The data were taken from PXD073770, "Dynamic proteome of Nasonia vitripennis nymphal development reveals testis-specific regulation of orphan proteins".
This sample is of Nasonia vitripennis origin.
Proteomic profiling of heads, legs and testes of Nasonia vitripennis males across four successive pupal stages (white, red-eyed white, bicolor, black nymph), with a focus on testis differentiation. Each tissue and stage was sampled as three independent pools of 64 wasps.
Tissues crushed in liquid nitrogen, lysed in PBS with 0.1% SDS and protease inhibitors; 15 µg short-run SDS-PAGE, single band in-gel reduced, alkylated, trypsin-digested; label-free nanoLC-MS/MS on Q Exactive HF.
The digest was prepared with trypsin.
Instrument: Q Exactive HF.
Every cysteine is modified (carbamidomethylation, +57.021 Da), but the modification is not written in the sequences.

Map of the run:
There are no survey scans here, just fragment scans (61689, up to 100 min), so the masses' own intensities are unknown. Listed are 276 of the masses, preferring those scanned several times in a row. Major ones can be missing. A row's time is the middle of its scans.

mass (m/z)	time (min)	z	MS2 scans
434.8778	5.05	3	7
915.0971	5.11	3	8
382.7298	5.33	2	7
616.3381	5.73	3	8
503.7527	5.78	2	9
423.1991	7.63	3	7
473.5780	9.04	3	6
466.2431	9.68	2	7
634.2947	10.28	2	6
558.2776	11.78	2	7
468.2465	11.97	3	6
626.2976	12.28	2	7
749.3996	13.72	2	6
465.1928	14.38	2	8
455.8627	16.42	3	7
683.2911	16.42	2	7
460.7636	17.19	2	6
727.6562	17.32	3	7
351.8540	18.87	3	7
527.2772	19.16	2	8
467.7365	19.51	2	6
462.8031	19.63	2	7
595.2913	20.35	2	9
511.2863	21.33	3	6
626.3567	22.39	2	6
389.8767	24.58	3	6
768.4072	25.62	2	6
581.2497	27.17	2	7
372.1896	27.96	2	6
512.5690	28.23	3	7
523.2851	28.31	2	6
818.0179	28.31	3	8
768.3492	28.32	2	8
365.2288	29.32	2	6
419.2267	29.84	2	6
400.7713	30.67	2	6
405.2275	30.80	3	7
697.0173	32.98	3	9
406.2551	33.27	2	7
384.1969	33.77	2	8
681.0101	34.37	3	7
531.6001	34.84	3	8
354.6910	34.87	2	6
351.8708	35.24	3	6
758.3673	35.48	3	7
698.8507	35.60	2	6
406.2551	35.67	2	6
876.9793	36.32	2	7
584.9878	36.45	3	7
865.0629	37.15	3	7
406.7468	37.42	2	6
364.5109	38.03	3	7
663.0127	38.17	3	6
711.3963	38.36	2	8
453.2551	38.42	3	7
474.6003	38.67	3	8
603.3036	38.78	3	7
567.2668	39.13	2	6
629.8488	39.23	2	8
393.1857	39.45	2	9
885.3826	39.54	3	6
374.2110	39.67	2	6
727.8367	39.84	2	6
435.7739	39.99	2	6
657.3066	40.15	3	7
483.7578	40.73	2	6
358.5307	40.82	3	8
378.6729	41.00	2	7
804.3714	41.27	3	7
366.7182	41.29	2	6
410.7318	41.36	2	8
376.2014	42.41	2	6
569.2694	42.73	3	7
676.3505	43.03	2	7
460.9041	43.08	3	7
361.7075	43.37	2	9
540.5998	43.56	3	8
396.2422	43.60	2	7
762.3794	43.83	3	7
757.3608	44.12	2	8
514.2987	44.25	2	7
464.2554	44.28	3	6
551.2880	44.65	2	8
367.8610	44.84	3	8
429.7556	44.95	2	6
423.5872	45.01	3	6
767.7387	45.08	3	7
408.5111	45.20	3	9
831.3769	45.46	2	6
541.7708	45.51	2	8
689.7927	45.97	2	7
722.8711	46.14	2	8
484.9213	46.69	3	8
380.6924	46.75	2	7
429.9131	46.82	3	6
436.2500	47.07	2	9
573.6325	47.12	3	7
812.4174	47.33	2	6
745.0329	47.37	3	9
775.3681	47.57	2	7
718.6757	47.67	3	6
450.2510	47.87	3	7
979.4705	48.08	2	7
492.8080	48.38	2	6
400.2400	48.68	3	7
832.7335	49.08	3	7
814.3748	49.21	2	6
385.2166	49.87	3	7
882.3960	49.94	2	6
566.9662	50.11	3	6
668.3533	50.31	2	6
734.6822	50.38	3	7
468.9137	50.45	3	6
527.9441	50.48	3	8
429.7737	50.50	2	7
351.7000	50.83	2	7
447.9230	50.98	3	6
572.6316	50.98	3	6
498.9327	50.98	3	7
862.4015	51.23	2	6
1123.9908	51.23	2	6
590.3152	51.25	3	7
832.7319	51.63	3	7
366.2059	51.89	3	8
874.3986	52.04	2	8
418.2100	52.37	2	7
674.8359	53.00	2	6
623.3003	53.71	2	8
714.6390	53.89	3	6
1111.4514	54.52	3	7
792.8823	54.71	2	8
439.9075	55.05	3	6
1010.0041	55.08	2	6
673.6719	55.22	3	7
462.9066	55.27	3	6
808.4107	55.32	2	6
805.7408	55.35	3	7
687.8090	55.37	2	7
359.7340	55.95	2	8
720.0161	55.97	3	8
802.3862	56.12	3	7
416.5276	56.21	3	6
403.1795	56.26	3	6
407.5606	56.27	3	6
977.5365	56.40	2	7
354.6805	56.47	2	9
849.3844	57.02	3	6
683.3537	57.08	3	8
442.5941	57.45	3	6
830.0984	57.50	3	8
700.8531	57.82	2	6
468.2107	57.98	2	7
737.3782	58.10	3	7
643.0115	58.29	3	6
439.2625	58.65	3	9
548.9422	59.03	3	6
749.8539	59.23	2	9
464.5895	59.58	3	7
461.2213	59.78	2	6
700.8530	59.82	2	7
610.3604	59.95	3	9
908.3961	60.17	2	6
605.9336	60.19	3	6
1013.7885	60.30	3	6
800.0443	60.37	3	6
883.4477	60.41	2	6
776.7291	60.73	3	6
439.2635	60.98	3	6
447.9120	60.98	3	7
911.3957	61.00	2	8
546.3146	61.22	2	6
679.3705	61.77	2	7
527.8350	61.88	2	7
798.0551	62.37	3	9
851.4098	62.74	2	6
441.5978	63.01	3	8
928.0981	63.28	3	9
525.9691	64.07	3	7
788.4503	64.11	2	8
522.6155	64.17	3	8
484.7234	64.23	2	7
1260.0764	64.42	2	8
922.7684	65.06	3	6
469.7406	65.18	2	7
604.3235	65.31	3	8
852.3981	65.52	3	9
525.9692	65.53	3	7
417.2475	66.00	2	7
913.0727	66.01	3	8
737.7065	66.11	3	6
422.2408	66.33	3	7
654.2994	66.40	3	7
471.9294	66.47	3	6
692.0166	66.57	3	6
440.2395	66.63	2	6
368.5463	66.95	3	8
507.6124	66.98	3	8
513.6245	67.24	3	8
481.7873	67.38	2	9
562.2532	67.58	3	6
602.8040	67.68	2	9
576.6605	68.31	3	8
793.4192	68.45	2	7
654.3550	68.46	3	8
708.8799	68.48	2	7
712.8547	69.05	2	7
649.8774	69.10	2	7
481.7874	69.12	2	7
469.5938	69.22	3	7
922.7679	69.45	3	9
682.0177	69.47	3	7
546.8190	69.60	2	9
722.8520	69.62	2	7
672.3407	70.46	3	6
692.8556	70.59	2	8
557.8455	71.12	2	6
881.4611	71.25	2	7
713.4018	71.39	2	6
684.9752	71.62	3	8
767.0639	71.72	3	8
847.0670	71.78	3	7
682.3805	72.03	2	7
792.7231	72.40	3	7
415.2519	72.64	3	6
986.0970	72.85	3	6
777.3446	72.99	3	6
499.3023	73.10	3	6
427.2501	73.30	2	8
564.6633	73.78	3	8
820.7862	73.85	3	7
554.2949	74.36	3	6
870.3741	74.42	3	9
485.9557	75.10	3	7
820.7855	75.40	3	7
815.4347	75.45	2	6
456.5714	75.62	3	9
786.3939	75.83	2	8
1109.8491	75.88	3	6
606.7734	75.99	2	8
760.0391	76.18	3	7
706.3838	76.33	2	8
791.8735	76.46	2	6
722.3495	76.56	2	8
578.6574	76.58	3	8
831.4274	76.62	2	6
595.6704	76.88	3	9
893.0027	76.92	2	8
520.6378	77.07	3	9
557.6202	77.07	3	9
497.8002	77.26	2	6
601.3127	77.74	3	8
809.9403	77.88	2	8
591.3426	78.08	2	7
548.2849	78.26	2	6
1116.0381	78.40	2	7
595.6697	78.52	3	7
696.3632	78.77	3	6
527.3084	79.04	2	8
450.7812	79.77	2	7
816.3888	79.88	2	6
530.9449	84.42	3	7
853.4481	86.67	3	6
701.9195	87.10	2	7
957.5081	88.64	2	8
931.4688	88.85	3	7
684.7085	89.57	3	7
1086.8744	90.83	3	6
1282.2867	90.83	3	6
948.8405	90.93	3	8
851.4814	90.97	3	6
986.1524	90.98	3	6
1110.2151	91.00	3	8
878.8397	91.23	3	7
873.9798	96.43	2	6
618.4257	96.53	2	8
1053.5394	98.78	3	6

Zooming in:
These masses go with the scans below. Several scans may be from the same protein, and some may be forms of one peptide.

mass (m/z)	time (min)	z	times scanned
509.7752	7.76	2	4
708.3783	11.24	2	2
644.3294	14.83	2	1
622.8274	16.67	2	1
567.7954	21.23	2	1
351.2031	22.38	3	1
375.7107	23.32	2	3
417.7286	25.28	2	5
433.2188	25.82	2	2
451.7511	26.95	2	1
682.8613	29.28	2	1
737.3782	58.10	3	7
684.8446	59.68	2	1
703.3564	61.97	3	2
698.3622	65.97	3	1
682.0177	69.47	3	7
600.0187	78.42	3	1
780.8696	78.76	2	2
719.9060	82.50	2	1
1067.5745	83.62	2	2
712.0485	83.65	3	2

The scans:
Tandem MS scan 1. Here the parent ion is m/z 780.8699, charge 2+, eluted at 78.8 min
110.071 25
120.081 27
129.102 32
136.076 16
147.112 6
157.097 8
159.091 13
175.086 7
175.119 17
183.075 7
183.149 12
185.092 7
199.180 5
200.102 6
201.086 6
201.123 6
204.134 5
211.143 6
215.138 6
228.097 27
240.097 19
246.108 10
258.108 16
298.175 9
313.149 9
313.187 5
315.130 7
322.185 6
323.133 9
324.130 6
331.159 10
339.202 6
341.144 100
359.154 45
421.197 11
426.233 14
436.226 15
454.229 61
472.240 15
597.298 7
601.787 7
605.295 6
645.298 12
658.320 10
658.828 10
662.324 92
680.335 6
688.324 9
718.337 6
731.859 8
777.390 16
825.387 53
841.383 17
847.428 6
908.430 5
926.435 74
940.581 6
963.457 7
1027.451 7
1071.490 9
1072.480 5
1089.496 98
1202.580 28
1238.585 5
Proposed peptide: (ac)-ASGTLYTYPENFR
Conf.: 0.99
Competing matches: nothing close
Source protein: Elongation factor 1-gamma (103316711, A0A7M7H607)
Peaks accounted for: 120.08 is immonium F | 136.08 is immonium Y | 175.12 is y1 | 183.08 is b2-H2O | 201.09 is b2 | 215.14 is int(TL) | 228.10 is int(SGT-H2O) | 240.10 is b3-H2O | 246.11 is int(SGT) | 258.11 is b3 | 322.19 is y2 | 331.16 is a4 | 341.14 is b4-H2O | 359.15 is b4 | 436.23 is y3 | 454.23 is b5-H2O | 472.24 is b5 | 645.30 is y5-NH3 | 662.32 is y5 | 718.34 is b7-H2O | 825.39 is y6 | 908.43 is y7-H2O | 926.44 is y7 | 1071.49 is y8-H2O | 1072.48 is y8-NH3 | 1089.50 is y8 | 1202.58 is y9

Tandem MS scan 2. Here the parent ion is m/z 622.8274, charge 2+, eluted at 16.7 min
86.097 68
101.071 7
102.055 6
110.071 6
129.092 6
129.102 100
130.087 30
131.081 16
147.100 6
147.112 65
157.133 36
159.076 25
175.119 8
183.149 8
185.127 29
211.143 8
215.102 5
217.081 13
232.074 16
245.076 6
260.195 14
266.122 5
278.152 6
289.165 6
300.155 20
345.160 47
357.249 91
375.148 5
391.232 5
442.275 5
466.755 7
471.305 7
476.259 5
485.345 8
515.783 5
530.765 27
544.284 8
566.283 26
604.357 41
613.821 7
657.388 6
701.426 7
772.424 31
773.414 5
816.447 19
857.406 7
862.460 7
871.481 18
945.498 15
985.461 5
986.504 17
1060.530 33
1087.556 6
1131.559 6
Proposed peptide: LADEDAQNKIK
Conf.: 0.99
Competing matches: nothing close
Source protein: E3 ubiquitin protein ligase (A0A7M7HCZ5)
Peaks accounted for: 86.10 is immonium L/I | 101.07 is immonium Q | 102.06 is immonium E | 129.10 is y1-H2O | 130.09 is y1-NH3 | 147.11 is y1 | 157.13 is a2 | 185.13 is b2 | 217.08 is int(DE-CO) | 245.08 is int(DE) | 260.20 is y2 | 300.16 is b3 | 530.77 is y9^2 | 566.28 is y10^2 | 613.82 is precursor-H2O^2 | 701.43 is y6 | 816.45 is y7 | 945.50 is y8 | 985.46 is b9 | 1060.53 is y9 | 1131.56 is y10
Probably mixed in: SATDVDGDKPIK, charge 2, m/z 623.32; its peaks: 159.08 is b2 | 357.25 is y3 | 375.15 is b4 | 485.35 is y4 | 657.39 is y6 | 871.48 is y8 | 1087.56 is y10

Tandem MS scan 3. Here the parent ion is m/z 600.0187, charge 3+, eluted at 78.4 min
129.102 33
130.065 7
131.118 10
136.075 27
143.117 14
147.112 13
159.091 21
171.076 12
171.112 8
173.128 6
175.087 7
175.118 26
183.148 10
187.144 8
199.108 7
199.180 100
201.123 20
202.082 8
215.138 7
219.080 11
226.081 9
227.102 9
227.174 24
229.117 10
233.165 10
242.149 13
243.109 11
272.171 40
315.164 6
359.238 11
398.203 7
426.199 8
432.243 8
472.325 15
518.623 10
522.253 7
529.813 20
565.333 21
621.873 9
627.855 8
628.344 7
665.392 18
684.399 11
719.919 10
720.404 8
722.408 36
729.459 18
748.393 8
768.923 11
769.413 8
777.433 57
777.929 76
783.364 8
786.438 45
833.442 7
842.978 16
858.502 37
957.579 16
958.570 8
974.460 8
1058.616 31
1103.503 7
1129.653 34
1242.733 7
Proposed peptide: LLQNSLATVEKELALR
Conf.: 0.99
Competing matches: nothing close
Source protein: E3 ubiquitin protein ligase (A0A7M7HCZ5)
Peaks accounted for: 173.13 is int(SL-CO) | 175.12 is y1 | 199.18 is a2 | 201.12 is int(SL) | 202.08 is int(NS) | 227.17 is b2 | 229.12 is int(VE) | 242.15 is int(LQ) | 243.11 is int(QN) | 315.16 is int(NSL) | 359.24 is y3 | 472.33 is y4 | 529.81 is y9^2 | 565.33 is y10^2 | 621.87 is y11^2 | 665.39 is y12^2 | 720.40 is b13^2 | 722.41 is y13^2 | 729.46 is y6 | 777.43 is y14-H2O^2 | 777.93 is y14-NH3^2 | 786.44 is y14^2 | 842.98 is y15^2 | 858.50 is y7 | 957.58 is y8 | 1058.62 is y9 | 1129.65 is y10 | 1242.73 is y11

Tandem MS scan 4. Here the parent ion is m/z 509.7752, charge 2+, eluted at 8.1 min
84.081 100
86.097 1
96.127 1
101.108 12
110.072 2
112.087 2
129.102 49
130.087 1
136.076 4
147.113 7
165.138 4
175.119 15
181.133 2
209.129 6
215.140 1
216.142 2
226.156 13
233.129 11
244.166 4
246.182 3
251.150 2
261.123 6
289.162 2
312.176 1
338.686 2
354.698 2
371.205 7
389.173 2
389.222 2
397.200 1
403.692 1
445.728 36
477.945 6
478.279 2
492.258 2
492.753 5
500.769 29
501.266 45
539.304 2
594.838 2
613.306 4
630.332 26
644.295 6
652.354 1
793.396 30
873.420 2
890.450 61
Proposed peptide: KPYQNVNR
Conf.: 0.99
Competing matches: nothing close
Source protein: Elongation factor 1-gamma (103316711, A0A7M7H607)
Peaks accounted for: 84.08 is immonium K-NH3 | 101.11 is a1 | 112.09 is immonium R-NH3 | 136.08 is immonium Y | 175.12 is y1 | 209.13 is b2-NH3 | 226.16 is b2 | 233.13 is int(PY-CO) | 261.12 is int(PY) | 289.16 is y2 | 371.21 is b3-H2O | 389.22 is b3 | 397.20 is y6^2 | 445.73 is y7^2 | 500.77 is precursor-H2O^2 | 501.27 is precursor-NH3^2 | 613.31 is b5-H2O | 630.33 is y5 | 793.40 is y6 | 873.42 is y7-NH3 | 890.45 is y7

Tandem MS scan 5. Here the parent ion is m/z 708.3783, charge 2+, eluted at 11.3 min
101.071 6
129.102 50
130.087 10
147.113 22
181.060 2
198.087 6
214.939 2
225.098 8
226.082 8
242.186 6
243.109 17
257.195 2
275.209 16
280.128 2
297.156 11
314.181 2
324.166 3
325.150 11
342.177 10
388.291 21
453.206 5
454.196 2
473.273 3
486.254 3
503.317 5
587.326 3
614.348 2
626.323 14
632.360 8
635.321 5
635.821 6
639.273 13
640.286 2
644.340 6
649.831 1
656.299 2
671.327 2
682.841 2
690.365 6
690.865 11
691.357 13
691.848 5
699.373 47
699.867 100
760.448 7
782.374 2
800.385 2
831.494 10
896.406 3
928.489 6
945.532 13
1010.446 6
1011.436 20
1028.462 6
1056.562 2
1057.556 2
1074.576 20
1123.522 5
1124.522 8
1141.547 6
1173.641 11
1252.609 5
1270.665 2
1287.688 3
Proposed peptide: QNVENAKEDIKK
Conf.: 0.99
Competing matches: nothing close
Source protein: Elongation factor 1-gamma (103316711, A0A7M7H607)
Peaks accounted for: 101.07 is a1 | 129.10 is y1-H2O | 130.09 is y1-NH3 | 147.11 is y1 | 225.10 is b2-H2O | 226.08 is b2-NH3 | 242.19 is int(IK) | 243.11 is b2 | 257.20 is y2-H2O | 275.21 is y2 | 314.18 is a3 | 324.17 is b3-H2O | 325.15 is b3-NH3 | 342.18 is b3 | 388.29 is y3 | 453.21 is b4-H2O | 454.20 is b4-NH3 | 473.27 is y8^2 | 486.25 is int(KEDI) | 503.32 is y4 | 587.33 is y10^2 | 614.35 is y5-H2O | 626.32 is b11-H2O^2 | 632.36 is y5 | 635.32 is b11^2 | 635.82 is b11^2 M+1 | 639.27 is b6-NH3 | 644.34 is y11^2 | 656.30 is b6 | 699.37 is precursor-H2O^2 | 699.87 is precursor-NH3^2 | 760.45 is y6 | 831.49 is y7 | 896.41 is b8-NH3 | 945.53 is y8 | 1010.45 is b9-H2O | 1011.44 is b9-NH3 | 1028.46 is b9 | 1056.56 is y9-H2O | 1057.56 is y9-NH3 | 1074.58 is y9 | 1124.52 is b10-NH3 | 1141.55 is b10 | 1173.64 is y10 | 1252.61 is b11-NH3 | 1270.67 is y11-NH3 | 1287.69 is y11

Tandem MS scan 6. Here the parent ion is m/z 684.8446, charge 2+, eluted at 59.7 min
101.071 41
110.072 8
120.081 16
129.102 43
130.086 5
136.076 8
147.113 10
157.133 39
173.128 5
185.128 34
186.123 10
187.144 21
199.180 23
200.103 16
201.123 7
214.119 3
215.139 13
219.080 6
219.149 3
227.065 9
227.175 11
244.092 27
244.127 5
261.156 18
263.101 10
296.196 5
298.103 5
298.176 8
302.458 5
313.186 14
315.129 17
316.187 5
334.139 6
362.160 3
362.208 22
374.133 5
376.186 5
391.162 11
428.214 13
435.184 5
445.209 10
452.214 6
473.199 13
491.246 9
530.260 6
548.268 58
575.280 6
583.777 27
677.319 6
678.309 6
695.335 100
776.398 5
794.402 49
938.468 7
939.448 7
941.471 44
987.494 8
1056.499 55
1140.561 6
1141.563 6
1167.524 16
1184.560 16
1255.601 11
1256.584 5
Proposed peptide: LAQDFVFGETNK
Conf.: 0.99
Competing matches: nothing close
Source protein: Elongation factor 1-gamma (103316711, A0A7M7H607)
Peaks accounted for: 101.07 is immonium Q | 120.08 is immonium F | 129.10 is y1-H2O | 130.09 is y1-NH3 | 147.11 is y1 | 157.13 is a2 | 185.13 is b2 | 200.10 is int(AQ) | 244.09 is int(QD) | 244.13 is y2-NH3 | 261.16 is y2 | 263.10 is int(DF) | 313.19 is b3 | 315.13 is int(AQD) | 334.14 is int(FGE) | 391.16 is int(QDF) | 428.21 is b4 | 435.18 is int(FGET) | 491.25 is y4 | 530.26 is y5-H2O | 548.27 is y5 | 575.28 is b5 | 583.78 is y10-H2O^2 | 677.32 is y6-H2O | 678.31 is y6-NH3 | 695.34 is y6 | 776.40 is y7-H2O | 794.40 is y7 | 941.47 is y8 | 1056.50 is y9 | 1167.52 is y10-NH3 | 1184.56 is y10 | 1255.60 is y11

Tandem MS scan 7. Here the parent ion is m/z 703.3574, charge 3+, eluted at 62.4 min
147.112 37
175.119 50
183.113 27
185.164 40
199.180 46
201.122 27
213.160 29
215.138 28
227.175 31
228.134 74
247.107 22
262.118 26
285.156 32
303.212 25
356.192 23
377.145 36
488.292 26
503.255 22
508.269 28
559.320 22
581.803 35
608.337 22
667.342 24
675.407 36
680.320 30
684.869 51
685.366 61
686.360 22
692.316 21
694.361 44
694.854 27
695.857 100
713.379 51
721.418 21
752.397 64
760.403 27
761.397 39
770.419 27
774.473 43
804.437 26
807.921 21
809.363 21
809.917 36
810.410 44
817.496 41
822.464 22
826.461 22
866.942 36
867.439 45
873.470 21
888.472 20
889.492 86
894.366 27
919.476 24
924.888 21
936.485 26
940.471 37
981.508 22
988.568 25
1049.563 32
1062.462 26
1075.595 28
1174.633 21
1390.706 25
Proposed peptide: AGVFNDLGSGNSVDVCVIRK selected as M+1
Conf.: 0.90
Competing matches: nothing close
Source protein: Proteasome subunit beta (100121398, A0A7M7G7V8)
Peaks accounted for: 147.11 is y1 | 228.13 is b3 | 303.21 is y2 | 377.15 is int(FND) | 667.34 is y12^2 | 675.41 is y5 | 695.86 is y13^2 | 752.40 is y14^2 | 774.47 is y6 | 809.92 is y15^2 | 866.94 is y16^2 | 867.44 is y16^2 M+1 | 889.49 is y7 | 940.47 is y17^2 | 981.51 is y18-NH3^2 | 988.57 is y8 | 1075.60 is y9 | 1390.71 is y13

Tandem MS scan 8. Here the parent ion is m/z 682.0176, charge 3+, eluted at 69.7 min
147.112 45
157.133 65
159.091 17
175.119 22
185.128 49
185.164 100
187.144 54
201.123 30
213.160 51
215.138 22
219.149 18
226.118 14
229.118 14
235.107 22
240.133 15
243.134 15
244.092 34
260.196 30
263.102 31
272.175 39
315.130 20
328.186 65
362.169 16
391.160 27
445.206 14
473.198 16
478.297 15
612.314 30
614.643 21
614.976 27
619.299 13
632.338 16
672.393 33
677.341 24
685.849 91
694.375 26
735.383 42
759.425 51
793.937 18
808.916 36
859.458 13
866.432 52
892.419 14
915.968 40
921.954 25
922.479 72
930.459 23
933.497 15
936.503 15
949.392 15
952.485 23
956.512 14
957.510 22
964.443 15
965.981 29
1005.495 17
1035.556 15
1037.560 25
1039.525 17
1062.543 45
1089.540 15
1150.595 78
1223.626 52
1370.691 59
Compared with scan 6, this peptide measures about 675.36 Da heavier. The peaks in common include scan 6's b2 and y1. Shifted by that mass: that scan's y2 to 936.50 (y8 here), y5 to 1223.63 (y11 here), y6 to 1370.69 (y12 here).
Proposed peptide: LAQDFVFGETNKSEAFLK
Conf.: 0.99
Competing matches: nothing close
Source protein: Elongation factor 1-gamma (103316711, A0A7M7H607)
Peaks accounted for: 147.11 is y1 | 157.13 is a2 | 185.13 is b2 | 260.20 is y2 | 315.13 is int(AQD) | 362.17 is int(DFV) | 391.16 is int(QDF) | 478.30 is y4 | 612.31 is y11^2 | 685.85 is y12^2 | 694.38 is y6 | 735.38 is y13^2 | 808.92 is y14^2 | 866.43 is y15^2 | 921.95 is y16-NH3^2 | 930.46 is y16^2 | 936.50 is y8 | 965.98 is y17^2 | 1037.56 is y9 | 1223.63 is y11 | 1370.69 is y12

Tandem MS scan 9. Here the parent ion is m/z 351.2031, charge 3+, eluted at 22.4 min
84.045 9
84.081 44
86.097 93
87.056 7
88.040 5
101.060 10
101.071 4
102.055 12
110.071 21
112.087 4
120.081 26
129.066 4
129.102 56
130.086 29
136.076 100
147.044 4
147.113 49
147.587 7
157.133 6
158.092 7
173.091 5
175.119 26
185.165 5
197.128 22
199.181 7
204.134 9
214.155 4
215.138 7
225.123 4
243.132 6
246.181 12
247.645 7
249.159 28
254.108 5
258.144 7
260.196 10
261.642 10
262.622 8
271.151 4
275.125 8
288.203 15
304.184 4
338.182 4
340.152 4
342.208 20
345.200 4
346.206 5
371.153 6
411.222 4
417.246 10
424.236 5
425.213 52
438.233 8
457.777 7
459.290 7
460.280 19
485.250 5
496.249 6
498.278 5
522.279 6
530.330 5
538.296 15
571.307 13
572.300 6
Proposed peptide: HRVEIELR
Conf.: 0.90
Competing matches: nothing close
Source protein: E3 ubiquitin protein ligase (A0A7M7HCZ5)
Peaks accounted for: 84.05 is immonium E-H2O | 86.10 is immonium L/I | 102.06 is immonium E | 110.07 is immonium H | 112.09 is immonium R-NH3 | 147.59 is b2^2 | 158.09 is y1-NH3 | 175.12 is y1 | 261.64 is b4^2 | 288.20 is y2 | 345.20 is precursor-H2O^3 | 417.25 is y3 | 457.78 is y7^2 | 522.28 is b4 | 530.33 is y4

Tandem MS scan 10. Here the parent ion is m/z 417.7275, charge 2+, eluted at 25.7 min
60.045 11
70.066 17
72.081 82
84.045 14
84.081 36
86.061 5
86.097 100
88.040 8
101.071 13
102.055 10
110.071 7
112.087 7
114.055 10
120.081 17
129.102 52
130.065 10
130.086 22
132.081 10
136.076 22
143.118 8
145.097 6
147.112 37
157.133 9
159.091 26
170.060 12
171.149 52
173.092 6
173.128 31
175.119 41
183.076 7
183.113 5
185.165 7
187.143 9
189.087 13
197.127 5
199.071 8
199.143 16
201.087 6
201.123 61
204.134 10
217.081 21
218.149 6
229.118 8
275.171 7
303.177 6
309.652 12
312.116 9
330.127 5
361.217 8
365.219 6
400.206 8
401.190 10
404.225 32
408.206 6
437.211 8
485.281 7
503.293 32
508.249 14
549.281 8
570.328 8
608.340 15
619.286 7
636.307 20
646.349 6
Proposed peptide: VVQAFDR
Conf.: 0.98
Competing matches: nothing close
Source protein: E3 ubiquitin protein ligase (A0A7M7HCZ5)
Peaks accounted for: 72.08 is immonium V | 84.05 is immonium Q-NH3 | 88.04 is immonium D | 101.07 is immonium Q | 112.09 is immonium R-NH3 | 120.08 is immonium F | 171.15 is a2 | 175.12 is y1 | 199.14 is b2 | 309.65 is y5-H2O^2 | 437.21 is y3 | 508.25 is y4 | 619.29 is y5-NH3 | 636.31 is y5

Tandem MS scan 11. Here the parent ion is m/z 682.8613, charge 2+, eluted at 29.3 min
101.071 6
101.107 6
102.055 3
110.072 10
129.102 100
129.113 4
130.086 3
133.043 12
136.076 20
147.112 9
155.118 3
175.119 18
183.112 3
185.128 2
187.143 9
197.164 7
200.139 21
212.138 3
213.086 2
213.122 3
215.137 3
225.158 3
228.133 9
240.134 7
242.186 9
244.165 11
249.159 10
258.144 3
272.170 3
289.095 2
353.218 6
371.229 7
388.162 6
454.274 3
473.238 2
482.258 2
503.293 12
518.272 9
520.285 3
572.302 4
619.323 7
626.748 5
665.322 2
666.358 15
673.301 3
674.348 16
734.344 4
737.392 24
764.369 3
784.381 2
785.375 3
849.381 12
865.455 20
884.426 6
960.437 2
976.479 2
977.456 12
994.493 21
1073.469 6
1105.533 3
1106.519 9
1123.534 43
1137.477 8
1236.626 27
Proposed peptide: KLEEQAYSLQR
Conf.: 0.99
Competing matches: nothing close
Source protein: E3 ubiquitin protein ligase (A0A7M7HCZ5)
Peaks accounted for: 101.07 is immonium Q | 101.11 is a1 | 102.06 is immonium E | 129.11 is immonium R | 136.08 is immonium Y | 175.12 is y1 | 225.16 is b2-NH3 | 242.19 is b2 | 353.22 is b3-H2O | 371.23 is b3 | 482.26 is b4-H2O | 503.29 is y4 | 666.36 is y5 | 674.35 is precursor-NH3^2 | 737.39 is y6 | 865.46 is y7 | 976.48 is y8-H2O | 994.49 is y8 | 1105.53 is y9-H2O | 1106.52 is y9-NH3 | 1123.53 is y9 | 1236.63 is y10
Probably mixed in: NLCQDDTPM(ox)VR, charge 2, m/z 682.80; its peaks: 228.13 is b2 | 388.16 is b3 | 518.27 is y4 | 619.32 is y5 | 849.38 is y7

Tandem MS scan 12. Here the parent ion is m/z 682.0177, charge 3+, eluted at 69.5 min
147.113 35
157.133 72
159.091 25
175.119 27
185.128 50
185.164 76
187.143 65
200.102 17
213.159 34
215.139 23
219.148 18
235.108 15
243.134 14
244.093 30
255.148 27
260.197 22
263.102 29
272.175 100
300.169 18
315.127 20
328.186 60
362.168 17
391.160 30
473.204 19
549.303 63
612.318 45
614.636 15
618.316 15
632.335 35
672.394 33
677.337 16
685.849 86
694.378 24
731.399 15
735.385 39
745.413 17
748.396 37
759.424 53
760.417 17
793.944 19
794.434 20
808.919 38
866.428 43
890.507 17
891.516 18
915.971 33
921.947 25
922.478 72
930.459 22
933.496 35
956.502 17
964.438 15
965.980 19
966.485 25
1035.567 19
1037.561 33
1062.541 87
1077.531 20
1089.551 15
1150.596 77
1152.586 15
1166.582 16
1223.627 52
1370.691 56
The same precursor as scan 8 and at about the same time. Shared peaks include that scan's y11^2, y12, y12^2, y13^2, y14^2, y15^2, y16^2 and y17^2.
Proposed peptide: LAQDFVFGETNKSEAFLK
Conf.: 0.99
Competing matches: nothing close
Source protein: Elongation factor 1-gamma (103316711, A0A7M7H607)
Peaks accounted for: 147.11 is y1 | 157.13 is a2 | 185.13 is b2 | 260.20 is y2 | 315.13 is int(AQD) | 362.17 is int(DFV) | 391.16 is int(QDF) | 612.32 is y11^2 | 685.85 is y12^2 | 694.38 is y6 | 735.39 is y13^2 | 808.92 is y14^2 | 866.43 is y15^2 | 921.95 is y16-NH3^2 | 930.46 is y16^2 | 965.98 is y17^2 | 966.49 is y17^2 M+1 | 1037.56 is y9 | 1223.63 is y11 | 1370.69 is y12

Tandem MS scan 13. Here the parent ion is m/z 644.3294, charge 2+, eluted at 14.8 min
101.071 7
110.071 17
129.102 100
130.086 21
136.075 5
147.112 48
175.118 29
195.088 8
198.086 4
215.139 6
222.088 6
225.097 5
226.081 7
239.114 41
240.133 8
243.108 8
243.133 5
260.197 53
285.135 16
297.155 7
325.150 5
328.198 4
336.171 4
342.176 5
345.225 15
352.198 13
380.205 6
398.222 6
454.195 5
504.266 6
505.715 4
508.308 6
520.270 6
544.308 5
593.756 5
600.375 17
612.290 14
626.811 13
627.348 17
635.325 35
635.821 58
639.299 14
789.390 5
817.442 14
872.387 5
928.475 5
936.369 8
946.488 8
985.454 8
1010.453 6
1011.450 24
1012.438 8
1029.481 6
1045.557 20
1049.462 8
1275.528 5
Against scan 5, the neutral mass is about 128.10 Da lighter. Recurring here: scan 5's b2, b3 and y1. Shifted by that mass: scan 5's y3 to 260.20 (y2 here), y5 to 504.27 (y4 here), y8 to 817.44 (y7 here), y9 to 946.49 (y8 here), y10 to 1045.56 (y9 here).
Proposed peptide: QNVENAKEDIK
Conf.: 0.99
Competing matches: nothing close
Source protein: Elongation factor 1-gamma (103316711, A0A7M7H607)
Peaks accounted for: 101.07 is a1 | 129.10 is y1-H2O | 130.09 is y1-NH3 | 147.11 is y1 | 225.10 is b2-H2O | 226.08 is b2-NH3 | 243.11 is b2 | 260.20 is y2 | 325.15 is b3-NH3 | 342.18 is b3 | 352.20 is y6^2 | 454.20 is b4-NH3 | 504.27 is y4 | 635.33 is precursor-H2O^2 | 635.82 is precursor-NH3^2 | 817.44 is y7 | 928.48 is y8-H2O | 946.49 is y8 | 1010.45 is b9-H2O | 1011.45 is b9-NH3 | 1045.56 is y9

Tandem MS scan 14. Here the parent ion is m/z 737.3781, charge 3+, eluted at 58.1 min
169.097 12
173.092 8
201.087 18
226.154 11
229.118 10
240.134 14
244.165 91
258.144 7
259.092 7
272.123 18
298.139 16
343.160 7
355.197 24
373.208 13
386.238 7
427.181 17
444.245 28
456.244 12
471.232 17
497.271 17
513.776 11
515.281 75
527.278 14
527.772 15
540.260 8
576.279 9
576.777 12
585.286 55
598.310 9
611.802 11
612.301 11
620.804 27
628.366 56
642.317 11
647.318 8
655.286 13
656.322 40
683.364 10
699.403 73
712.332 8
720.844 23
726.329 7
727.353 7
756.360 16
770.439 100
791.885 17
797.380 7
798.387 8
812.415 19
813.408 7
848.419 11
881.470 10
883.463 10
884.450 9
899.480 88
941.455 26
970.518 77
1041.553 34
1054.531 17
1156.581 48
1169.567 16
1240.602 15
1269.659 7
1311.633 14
Proposed peptide: KEKEPAEELDAAEAALAAEPK
Conf.: 0.99
Competing matches: nothing close
Source protein: Elongation factor 1-gamma (103316711, A0A7M7H607)
Peaks accounted for: 169.10 is int(PA) | 173.09 is int(AE-CO) | 201.09 is int(AE) | 226.15 is y2-H2O | 229.12 is int(LD) | 240.13 is b2-H2O | 244.17 is y2 | 258.14 is b2 | 259.09 is int(EE) | 272.12 is int(AAE) | 298.14 is int(EPA) | 343.16 is int(AAEA) | 355.20 is y3-H2O | 373.21 is y3 | 386.24 is b3 | 427.18 is int(EPAE) | 444.25 is y4 | 471.23 is b8^2 | 497.27 is b4-H2O | 515.28 is b4 | 527.77 is b9^2 | 576.28 is b10-H2O^2 | 576.78 is b10-NH3^2 | 585.29 is b10^2 | 611.80 is b11-H2O^2 | 612.30 is b11-H2O^2 M+1 | 620.80 is b11^2 | 628.37 is y6 | 647.32 is b12-H2O^2 | 656.32 is b12^2 | 683.36 is b6 | 699.40 is y7 | 712.33 is b13-NH3^2 | 720.84 is b13^2 | 756.36 is b14^2 | 770.44 is y8 | 791.89 is b15^2 | 812.42 is b7 | 848.42 is b16^2 | 881.47 is y9-H2O | 899.48 is y9 | 941.46 is b8 | 970.52 is y10 | 1041.55 is y11 | 1054.53 is b9 | 1156.58 is y12 | 1169.57 is b10 | 1240.60 is b11 | 1269.66 is y13 | 1311.63 is b12

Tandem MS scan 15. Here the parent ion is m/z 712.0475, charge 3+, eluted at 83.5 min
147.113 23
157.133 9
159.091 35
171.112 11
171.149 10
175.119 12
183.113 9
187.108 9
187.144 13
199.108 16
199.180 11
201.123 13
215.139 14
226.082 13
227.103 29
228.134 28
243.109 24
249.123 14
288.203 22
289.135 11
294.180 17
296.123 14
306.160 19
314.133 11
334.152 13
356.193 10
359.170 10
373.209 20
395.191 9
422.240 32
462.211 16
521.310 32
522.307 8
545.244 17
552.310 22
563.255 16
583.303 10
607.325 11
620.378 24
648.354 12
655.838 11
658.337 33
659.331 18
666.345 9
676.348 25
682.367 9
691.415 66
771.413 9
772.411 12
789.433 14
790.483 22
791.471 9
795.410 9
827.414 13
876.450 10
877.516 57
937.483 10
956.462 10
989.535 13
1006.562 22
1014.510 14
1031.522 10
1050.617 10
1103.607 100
Proposed peptide: WFQTIINQPESVAVVGAFK
Conf.: 0.99
Competing matches: nothing close
Source protein: Elongation factor 1-gamma (103316711, A0A7M7H607)
Peaks accounted for: 147.11 is y1 | 159.09 is immonium W | 171.11 is int(VA) | 183.11 is y3^2 | 187.11 is int(SV) | 187.14 is int(TI-CO) | 199.11 is int(PE-CO) | 215.14 is int(TI) | 227.10 is int(PE) | 228.13 is int(IN) | 243.11 is int(NQ) | 294.18 is y2 | 296.12 is int(PES-H2O) | 306.16 is a2 | 314.13 is int(PES) | 334.15 is b2 | 356.19 is int(INQ) | 422.24 is y4 | 462.21 is b3 | 521.31 is y5 | 545.24 is b4-H2O | 552.31 is y11^2 | 563.26 is b4 | 607.33 is y12-H2O^2 | 620.38 is y6 | 648.35 is a5 | 658.34 is b5-H2O | 676.35 is b5 | 691.42 is y7 | 771.41 is b6-H2O | 772.41 is b6-NH3 | 789.43 is b6 | 790.48 is y8 | 877.52 is y9 | 989.54 is y10-NH3 | 1006.56 is y10 | 1014.51 is b8-NH3 | 1031.52 is b8 | 1103.61 is y11

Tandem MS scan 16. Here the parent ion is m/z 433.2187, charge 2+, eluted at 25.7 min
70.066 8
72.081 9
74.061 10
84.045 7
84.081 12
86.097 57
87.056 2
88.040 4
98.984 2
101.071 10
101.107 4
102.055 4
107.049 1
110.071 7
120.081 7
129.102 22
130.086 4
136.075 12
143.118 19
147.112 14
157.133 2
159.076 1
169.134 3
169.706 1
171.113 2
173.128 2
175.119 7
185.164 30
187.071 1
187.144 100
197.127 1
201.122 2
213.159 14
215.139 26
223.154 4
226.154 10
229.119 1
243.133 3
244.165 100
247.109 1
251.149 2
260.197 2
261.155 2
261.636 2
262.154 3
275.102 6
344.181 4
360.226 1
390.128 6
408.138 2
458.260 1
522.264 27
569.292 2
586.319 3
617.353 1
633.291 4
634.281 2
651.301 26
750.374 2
Proposed peptide: TLEYDPK
Conf.: 0.95
Competing matches: nothing close
Source protein: Elongation factor 1-gamma (103316711, A0A7M7H607)
Peaks accounted for: 70.07 is immonium P | 74.06 is a1 | 84.05 is immonium E-H2O | 84.08 is immonium K-NH3 | 86.10 is immonium L/I | 88.04 is immonium D | 101.11 is immonium K | 102.06 is immonium E | 129.10 is y1-H2O | 130.09 is y1-NH3 | 136.08 is immonium Y | 147.11 is y1 | 187.14 is a2 | 197.13 is b2-H2O | 215.14 is b2 | 226.15 is y2-H2O | 243.13 is int(LE) | 244.17 is y2 | 261.64 is y4^2 | 344.18 is b3 | 390.13 is int(EYD-H2O) | 408.14 is int(EYD) | 522.26 is y4 | 633.29 is y5-H2O | 634.28 is y5-NH3 | 651.30 is y5

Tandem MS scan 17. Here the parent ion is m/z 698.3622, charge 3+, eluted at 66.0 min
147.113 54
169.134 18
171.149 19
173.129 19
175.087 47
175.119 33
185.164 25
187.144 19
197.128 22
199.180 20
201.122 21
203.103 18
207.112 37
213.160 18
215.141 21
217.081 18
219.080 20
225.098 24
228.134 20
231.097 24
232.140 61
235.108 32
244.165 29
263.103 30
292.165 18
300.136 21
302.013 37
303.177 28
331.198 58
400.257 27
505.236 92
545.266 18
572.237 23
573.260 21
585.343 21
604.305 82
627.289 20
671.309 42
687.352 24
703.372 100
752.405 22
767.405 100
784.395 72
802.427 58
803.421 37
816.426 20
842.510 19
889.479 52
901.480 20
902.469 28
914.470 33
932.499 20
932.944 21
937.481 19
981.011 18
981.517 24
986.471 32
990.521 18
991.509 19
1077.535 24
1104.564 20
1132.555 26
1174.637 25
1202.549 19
Proposed peptide: MSELQDTITGKDTLAAELR selected as M+1
Conf.: 0.60
Competing matches: none of these - 0.40
Source protein: E3 ubiquitin protein ligase (A0A7M7HCZ5), if the peptide is right
Peaks accounted for: 175.12 is y1 | 219.08 is b2 | 572.24 is b5-NH3 | 752.41 is y14^2 | 816.43 is y15^2 | 937.48 is y17^2 | 981.01 is y18^2 | 981.52 is y18^2 M+1 | 1174.64 is y11

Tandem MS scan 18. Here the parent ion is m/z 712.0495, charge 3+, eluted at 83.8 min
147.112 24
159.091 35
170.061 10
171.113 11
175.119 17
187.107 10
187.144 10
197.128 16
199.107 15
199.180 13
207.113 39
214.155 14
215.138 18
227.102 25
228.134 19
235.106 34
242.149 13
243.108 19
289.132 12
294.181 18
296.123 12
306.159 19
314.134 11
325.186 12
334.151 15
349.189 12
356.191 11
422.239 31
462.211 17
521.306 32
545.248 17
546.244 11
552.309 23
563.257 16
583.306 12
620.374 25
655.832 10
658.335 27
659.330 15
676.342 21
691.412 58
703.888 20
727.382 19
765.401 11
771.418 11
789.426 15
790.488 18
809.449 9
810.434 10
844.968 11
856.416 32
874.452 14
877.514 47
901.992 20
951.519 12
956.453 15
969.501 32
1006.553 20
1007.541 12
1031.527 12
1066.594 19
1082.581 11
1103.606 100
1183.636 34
Same precursor as scan 15 and at about the same time. Shared peaks include that scan's y4, y5, y6, y7, y9, y10, y11 and y11^2.
Proposed peptide: WFQTIINQPESVAVVGAFK
Conf.: 0.99
Competing matches: nothing close
Source protein: Elongation factor 1-gamma (103316711, A0A7M7H607)
Peaks accounted for: 147.11 is y1 | 159.09 is immonium W | 171.11 is int(VA) | 187.11 is int(SV) | 187.14 is int(TI-CO) | 197.13 is int(TI-H2O) | 199.11 is int(PE-CO) | 215.14 is int(TI) | 227.10 is int(PE) | 228.13 is int(IN) | 243.11 is int(NQ) | 294.18 is y2 | 296.12 is int(PES-H2O) | 306.16 is a2 | 314.13 is int(PES) | 334.15 is b2 | 356.19 is int(INQ) | 422.24 is y4 | 462.21 is b3 | 521.31 is y5 | 545.25 is b4-H2O | 552.31 is y11^2 | 563.26 is b4 | 583.31 is int(PESVAV) | 620.37 is y6 | 658.34 is b5-H2O | 676.34 is b5 | 691.41 is y7 | 771.42 is b6-H2O | 789.43 is b6 | 877.51 is y9 | 1006.55 is y10 | 1031.53 is b8 | 1103.61 is y11

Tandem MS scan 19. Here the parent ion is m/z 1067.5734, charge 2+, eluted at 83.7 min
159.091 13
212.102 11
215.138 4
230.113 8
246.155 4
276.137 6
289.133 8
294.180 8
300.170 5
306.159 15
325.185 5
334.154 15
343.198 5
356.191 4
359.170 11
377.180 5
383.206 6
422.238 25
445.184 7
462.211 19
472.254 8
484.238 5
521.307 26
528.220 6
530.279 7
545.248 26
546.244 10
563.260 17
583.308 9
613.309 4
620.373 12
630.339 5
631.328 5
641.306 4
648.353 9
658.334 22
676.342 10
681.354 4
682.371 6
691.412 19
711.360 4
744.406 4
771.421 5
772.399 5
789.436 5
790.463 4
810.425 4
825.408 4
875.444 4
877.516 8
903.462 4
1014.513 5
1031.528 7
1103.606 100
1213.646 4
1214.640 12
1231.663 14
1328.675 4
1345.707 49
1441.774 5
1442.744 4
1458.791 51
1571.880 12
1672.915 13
The same neutral mass as scan 18, at another charge and at about the same time. The peaks in common include that scan's b8, y2, y4, y5, y6, y7, y9 and y11.
Proposed peptide: WFQTIINQPESVAVVGAFK
Conf.: 0.99
Competing matches: nothing close
Source protein: Elongation factor 1-gamma (103316711, A0A7M7H607)
Peaks accounted for: 159.09 is immonium W | 212.10 is int(QT-H2O) | 215.14 is int(TI) | 230.11 is int(QT) | 294.18 is y2 | 306.16 is a2 | 325.19 is int(QTI-H2O) | 334.15 is b2 | 343.20 is int(QTI) | 356.19 is int(INQ) | 359.17 is int(FQT-H2O) | 377.18 is int(FQT) | 422.24 is y4 | 445.18 is b3-NH3 | 462.21 is b3 | 484.24 is int(PESVA) | 521.31 is y5 | 545.25 is b4-H2O | 563.26 is b4 | 583.31 is int(PESVAV) | 620.37 is y6 | 648.35 is a5 | 658.33 is b5-H2O | 676.34 is b5 | 691.41 is y7 | 771.42 is b6-H2O | 772.40 is b6-NH3 | 877.52 is y9 | 903.46 is b7 | 1031.53 is b8 | 1103.61 is y11 | 1213.65 is y12-H2O | 1214.64 is y12-NH3 | 1231.66 is y12 | 1328.68 is y13-NH3 | 1345.71 is y13 | 1441.77 is y14-NH3 | 1458.79 is y14 | 1571.88 is y15 | 1672.92 is y16

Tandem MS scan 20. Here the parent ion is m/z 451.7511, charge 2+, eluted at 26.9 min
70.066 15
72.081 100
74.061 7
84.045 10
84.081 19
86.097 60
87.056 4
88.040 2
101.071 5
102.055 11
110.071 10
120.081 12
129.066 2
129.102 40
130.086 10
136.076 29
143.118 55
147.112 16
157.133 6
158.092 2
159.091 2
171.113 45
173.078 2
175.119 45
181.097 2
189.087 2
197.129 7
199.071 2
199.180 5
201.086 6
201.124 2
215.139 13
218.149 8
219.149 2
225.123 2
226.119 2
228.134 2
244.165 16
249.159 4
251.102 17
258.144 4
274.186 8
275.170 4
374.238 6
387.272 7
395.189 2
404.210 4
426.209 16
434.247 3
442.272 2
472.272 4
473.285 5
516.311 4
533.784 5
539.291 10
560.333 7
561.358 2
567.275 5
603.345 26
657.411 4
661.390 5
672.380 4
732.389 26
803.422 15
Proposed peptide: VAESELVR
Conf.: 0.99
Competing matches: nothing close
Source protein: E3 ubiquitin protein ligase (A0A7M7HCZ5)
Peaks accounted for: 72.08 is immonium V | 84.05 is immonium E-H2O | 86.10 is immonium L/I | 102.06 is immonium E | 143.12 is a2 | 158.09 is y1-NH3 | 171.11 is b2 | 175.12 is y1 | 201.09 is int(AE) | 274.19 is y2 | 387.27 is y3 | 516.31 is y4 | 603.35 is y5 | 732.39 is y6 | 803.42 is y7

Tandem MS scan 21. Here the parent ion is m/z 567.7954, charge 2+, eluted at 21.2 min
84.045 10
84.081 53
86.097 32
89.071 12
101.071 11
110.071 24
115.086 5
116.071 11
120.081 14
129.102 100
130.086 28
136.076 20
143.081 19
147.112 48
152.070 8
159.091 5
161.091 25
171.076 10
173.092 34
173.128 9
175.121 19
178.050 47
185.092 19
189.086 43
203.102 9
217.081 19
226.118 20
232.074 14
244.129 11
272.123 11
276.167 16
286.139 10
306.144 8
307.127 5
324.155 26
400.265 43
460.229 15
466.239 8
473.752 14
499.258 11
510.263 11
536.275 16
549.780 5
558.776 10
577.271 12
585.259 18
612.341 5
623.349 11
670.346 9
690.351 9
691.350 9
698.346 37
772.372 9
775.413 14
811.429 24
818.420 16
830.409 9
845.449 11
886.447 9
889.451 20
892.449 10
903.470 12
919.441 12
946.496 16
Proposed peptide: DKAQLMAAER selected as M+2
Conf.: 0.80
Competing matches: none of these - 0.20
Source protein: E3 ubiquitin protein ligase (A0A7M7HCZ5), if the peptide is right
Peaks accounted for: 84.05 is immonium E-H2O | 84.08 is immonium K-NH3 | 86.10 is immonium L/I | 101.07 is immonium Q | 175.12 is y1 | 226.12 is b2-H2O | 244.13 is b2 | 577.27 is y5 | 690.35 is y6 | 691.35 is y6 M+1 | 818.42 is y7 | 889.45 is y8

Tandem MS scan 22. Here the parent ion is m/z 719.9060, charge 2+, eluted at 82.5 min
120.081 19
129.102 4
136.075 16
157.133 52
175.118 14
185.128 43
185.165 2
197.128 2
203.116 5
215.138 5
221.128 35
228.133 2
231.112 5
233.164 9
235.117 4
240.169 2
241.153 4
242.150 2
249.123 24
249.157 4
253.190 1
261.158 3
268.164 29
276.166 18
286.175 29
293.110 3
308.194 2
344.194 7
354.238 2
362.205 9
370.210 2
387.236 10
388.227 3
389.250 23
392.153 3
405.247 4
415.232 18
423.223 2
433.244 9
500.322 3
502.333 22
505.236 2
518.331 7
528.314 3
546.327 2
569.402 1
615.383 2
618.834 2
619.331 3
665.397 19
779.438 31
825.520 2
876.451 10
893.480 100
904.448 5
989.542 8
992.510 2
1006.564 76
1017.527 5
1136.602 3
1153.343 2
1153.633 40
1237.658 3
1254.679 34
Proposed peptide: ALTFLNNYLLTR
Conf.: 0.99
Competing matches: nothing close
Source protein: Elongation factor 1-gamma (103316711, A0A7M7H607)
Peaks accounted for: 120.08 is immonium F | 136.08 is immonium Y | 157.13 is a2 | 175.12 is y1 | 185.13 is b2 | 197.13 is int(LT-H2O) | 215.14 is int(LT) | 221.13 is int(TF-CO) | 228.13 is int(LN) | 231.11 is int(TF-H2O) | 233.16 is int(FL-CO) | 249.12 is int(TF) | 261.16 is int(FL) | 268.16 is b3-H2O | 276.17 is y2 | 286.18 is b3 | 344.19 is int(LTF-H2O) | 362.21 is int(LTF) | 389.25 is y3 | 392.15 is int(NNY) | 405.25 is a4 | 415.23 is b4-H2O | 433.24 is b4 | 502.33 is y4 | 505.24 is int(LNNY) | 518.33 is a5 | 528.31 is b5-H2O | 546.33 is b5 | 618.83 is y10-H2O^2 | 619.33 is y10-NH3^2 | 665.40 is y5 | 779.44 is y6 | 876.45 is y7-NH3 | 893.48 is y7 | 989.54 is y8-NH3 | 1006.56 is y8 | 1136.60 is y9-NH3 | 1153.63 is y9 | 1237.66 is y10-NH3 | 1254.68 is y10

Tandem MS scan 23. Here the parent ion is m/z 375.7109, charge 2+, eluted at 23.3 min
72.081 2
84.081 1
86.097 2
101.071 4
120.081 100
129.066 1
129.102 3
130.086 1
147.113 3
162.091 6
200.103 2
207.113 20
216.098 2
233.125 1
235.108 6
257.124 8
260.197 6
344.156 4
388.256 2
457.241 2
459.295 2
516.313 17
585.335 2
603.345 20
Proposed peptide: FSGAQLK
Conf.: 0.99
Competing matches: nothing close
Source protein: Elongation factor 1-gamma (103316711, A0A7M7H607)
Peaks accounted for: 84.08 is immonium K-NH3 | 86.10 is immonium L/I | 101.07 is immonium Q | 120.08 is immonium F | 129.07 is int(GA) | 129.10 is y1-H2O | 130.09 is y1-NH3 | 147.11 is y1 | 200.10 is int(AQ) | 207.11 is a2 | 216.10 is int(SGA) | 235.11 is b2 | 257.12 is int(GAQ) | 260.20 is y2 | 344.16 is int(SGAQ) | 388.26 is y3 | 459.30 is y4 | 516.31 is y5 | 585.34 is y6-H2O | 603.35 is y6

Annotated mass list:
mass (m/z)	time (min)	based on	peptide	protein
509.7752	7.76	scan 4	KPYQNVNR	Elongation factor 1-gamma (A0A7M7H607)
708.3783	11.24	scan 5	QNVENAKEDIKK	Elongation factor 1-gamma (A0A7M7H607)
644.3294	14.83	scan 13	QNVENAKEDIK	Elongation factor 1-gamma (A0A7M7H607)
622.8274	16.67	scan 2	LADEDAQNKIK	E3 ubiquitin protein ligase (A0A7M7HCZ5)
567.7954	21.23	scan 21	DKAQLMAAER selected as M+2 (uncertain)	E3 ubiquitin protein ligase (A0A7M7HCZ5), if the peptide is right
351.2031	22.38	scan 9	HRVEIELR	E3 ubiquitin protein ligase (A0A7M7HCZ5)
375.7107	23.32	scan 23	FSGAQLK	Elongation factor 1-gamma (A0A7M7H607)
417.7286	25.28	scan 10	VVQAFDR	E3 ubiquitin protein ligase (A0A7M7HCZ5)
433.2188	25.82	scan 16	TLEYDPK	Elongation factor 1-gamma (A0A7M7H607)
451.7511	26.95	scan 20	VAESELVR	E3 ubiquitin protein ligase (A0A7M7HCZ5)
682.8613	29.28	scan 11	KLEEQAYSLQR	E3 ubiquitin protein ligase (A0A7M7HCZ5)
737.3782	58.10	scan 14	KEKEPAEELDAAEAALAAEPK	Elongation factor 1-gamma (A0A7M7H607)
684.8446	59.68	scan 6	LAQDFVFGETNK	Elongation factor 1-gamma (A0A7M7H607)
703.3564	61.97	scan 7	AGVFNDLGSGNSVDVCVIRK selected as M+1	Proteasome subunit beta (A0A7M7G7V8)
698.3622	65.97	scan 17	MSELQDTITGKDTLAAELR selected as M+1 (uncertain)	E3 ubiquitin protein ligase (A0A7M7HCZ5), if the peptide is right
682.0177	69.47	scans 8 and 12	LAQDFVFGETNKSEAFLK	Elongation factor 1-gamma (A0A7M7H607)
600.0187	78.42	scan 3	LLQNSLATVEKELALR	E3 ubiquitin protein ligase (A0A7M7HCZ5)
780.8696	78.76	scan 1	(ac)-ASGTLYTYPENFR	Elongation factor 1-gamma (A0A7M7H607)
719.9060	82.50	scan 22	ALTFLNNYLLTR	Elongation factor 1-gamma (A0A7M7H607)
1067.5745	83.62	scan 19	WFQTIINQPESVAVVGAFK	Elongation factor 1-gamma (A0A7M7H607)
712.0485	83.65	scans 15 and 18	WFQTIINQPESVAVVGAFK	Elongation factor 1-gamma (A0A7M7H607)

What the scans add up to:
- Scans 1, 4, 5, 6, 8, 12, 13, 14, 15, 16, 18, 19, 22 and 23: 11 peptides of Elongation factor 1-gamma (103316711, A0A7M7H607). These scans cover residues 2-14, 24-48, 123-146, 179-205, 210-216 and 245-265 of its 425 residues.
- Scans 2, 3, 9, 10, 11 and 20: 6 peptides of E3 ubiquitin protein ligase (A0A7M7HCZ5). These scans cover residues 57-64, 152-158, 599-606, 674-695 and 796-811 of its 961 residues. Scans 17 and 21 may belong here too.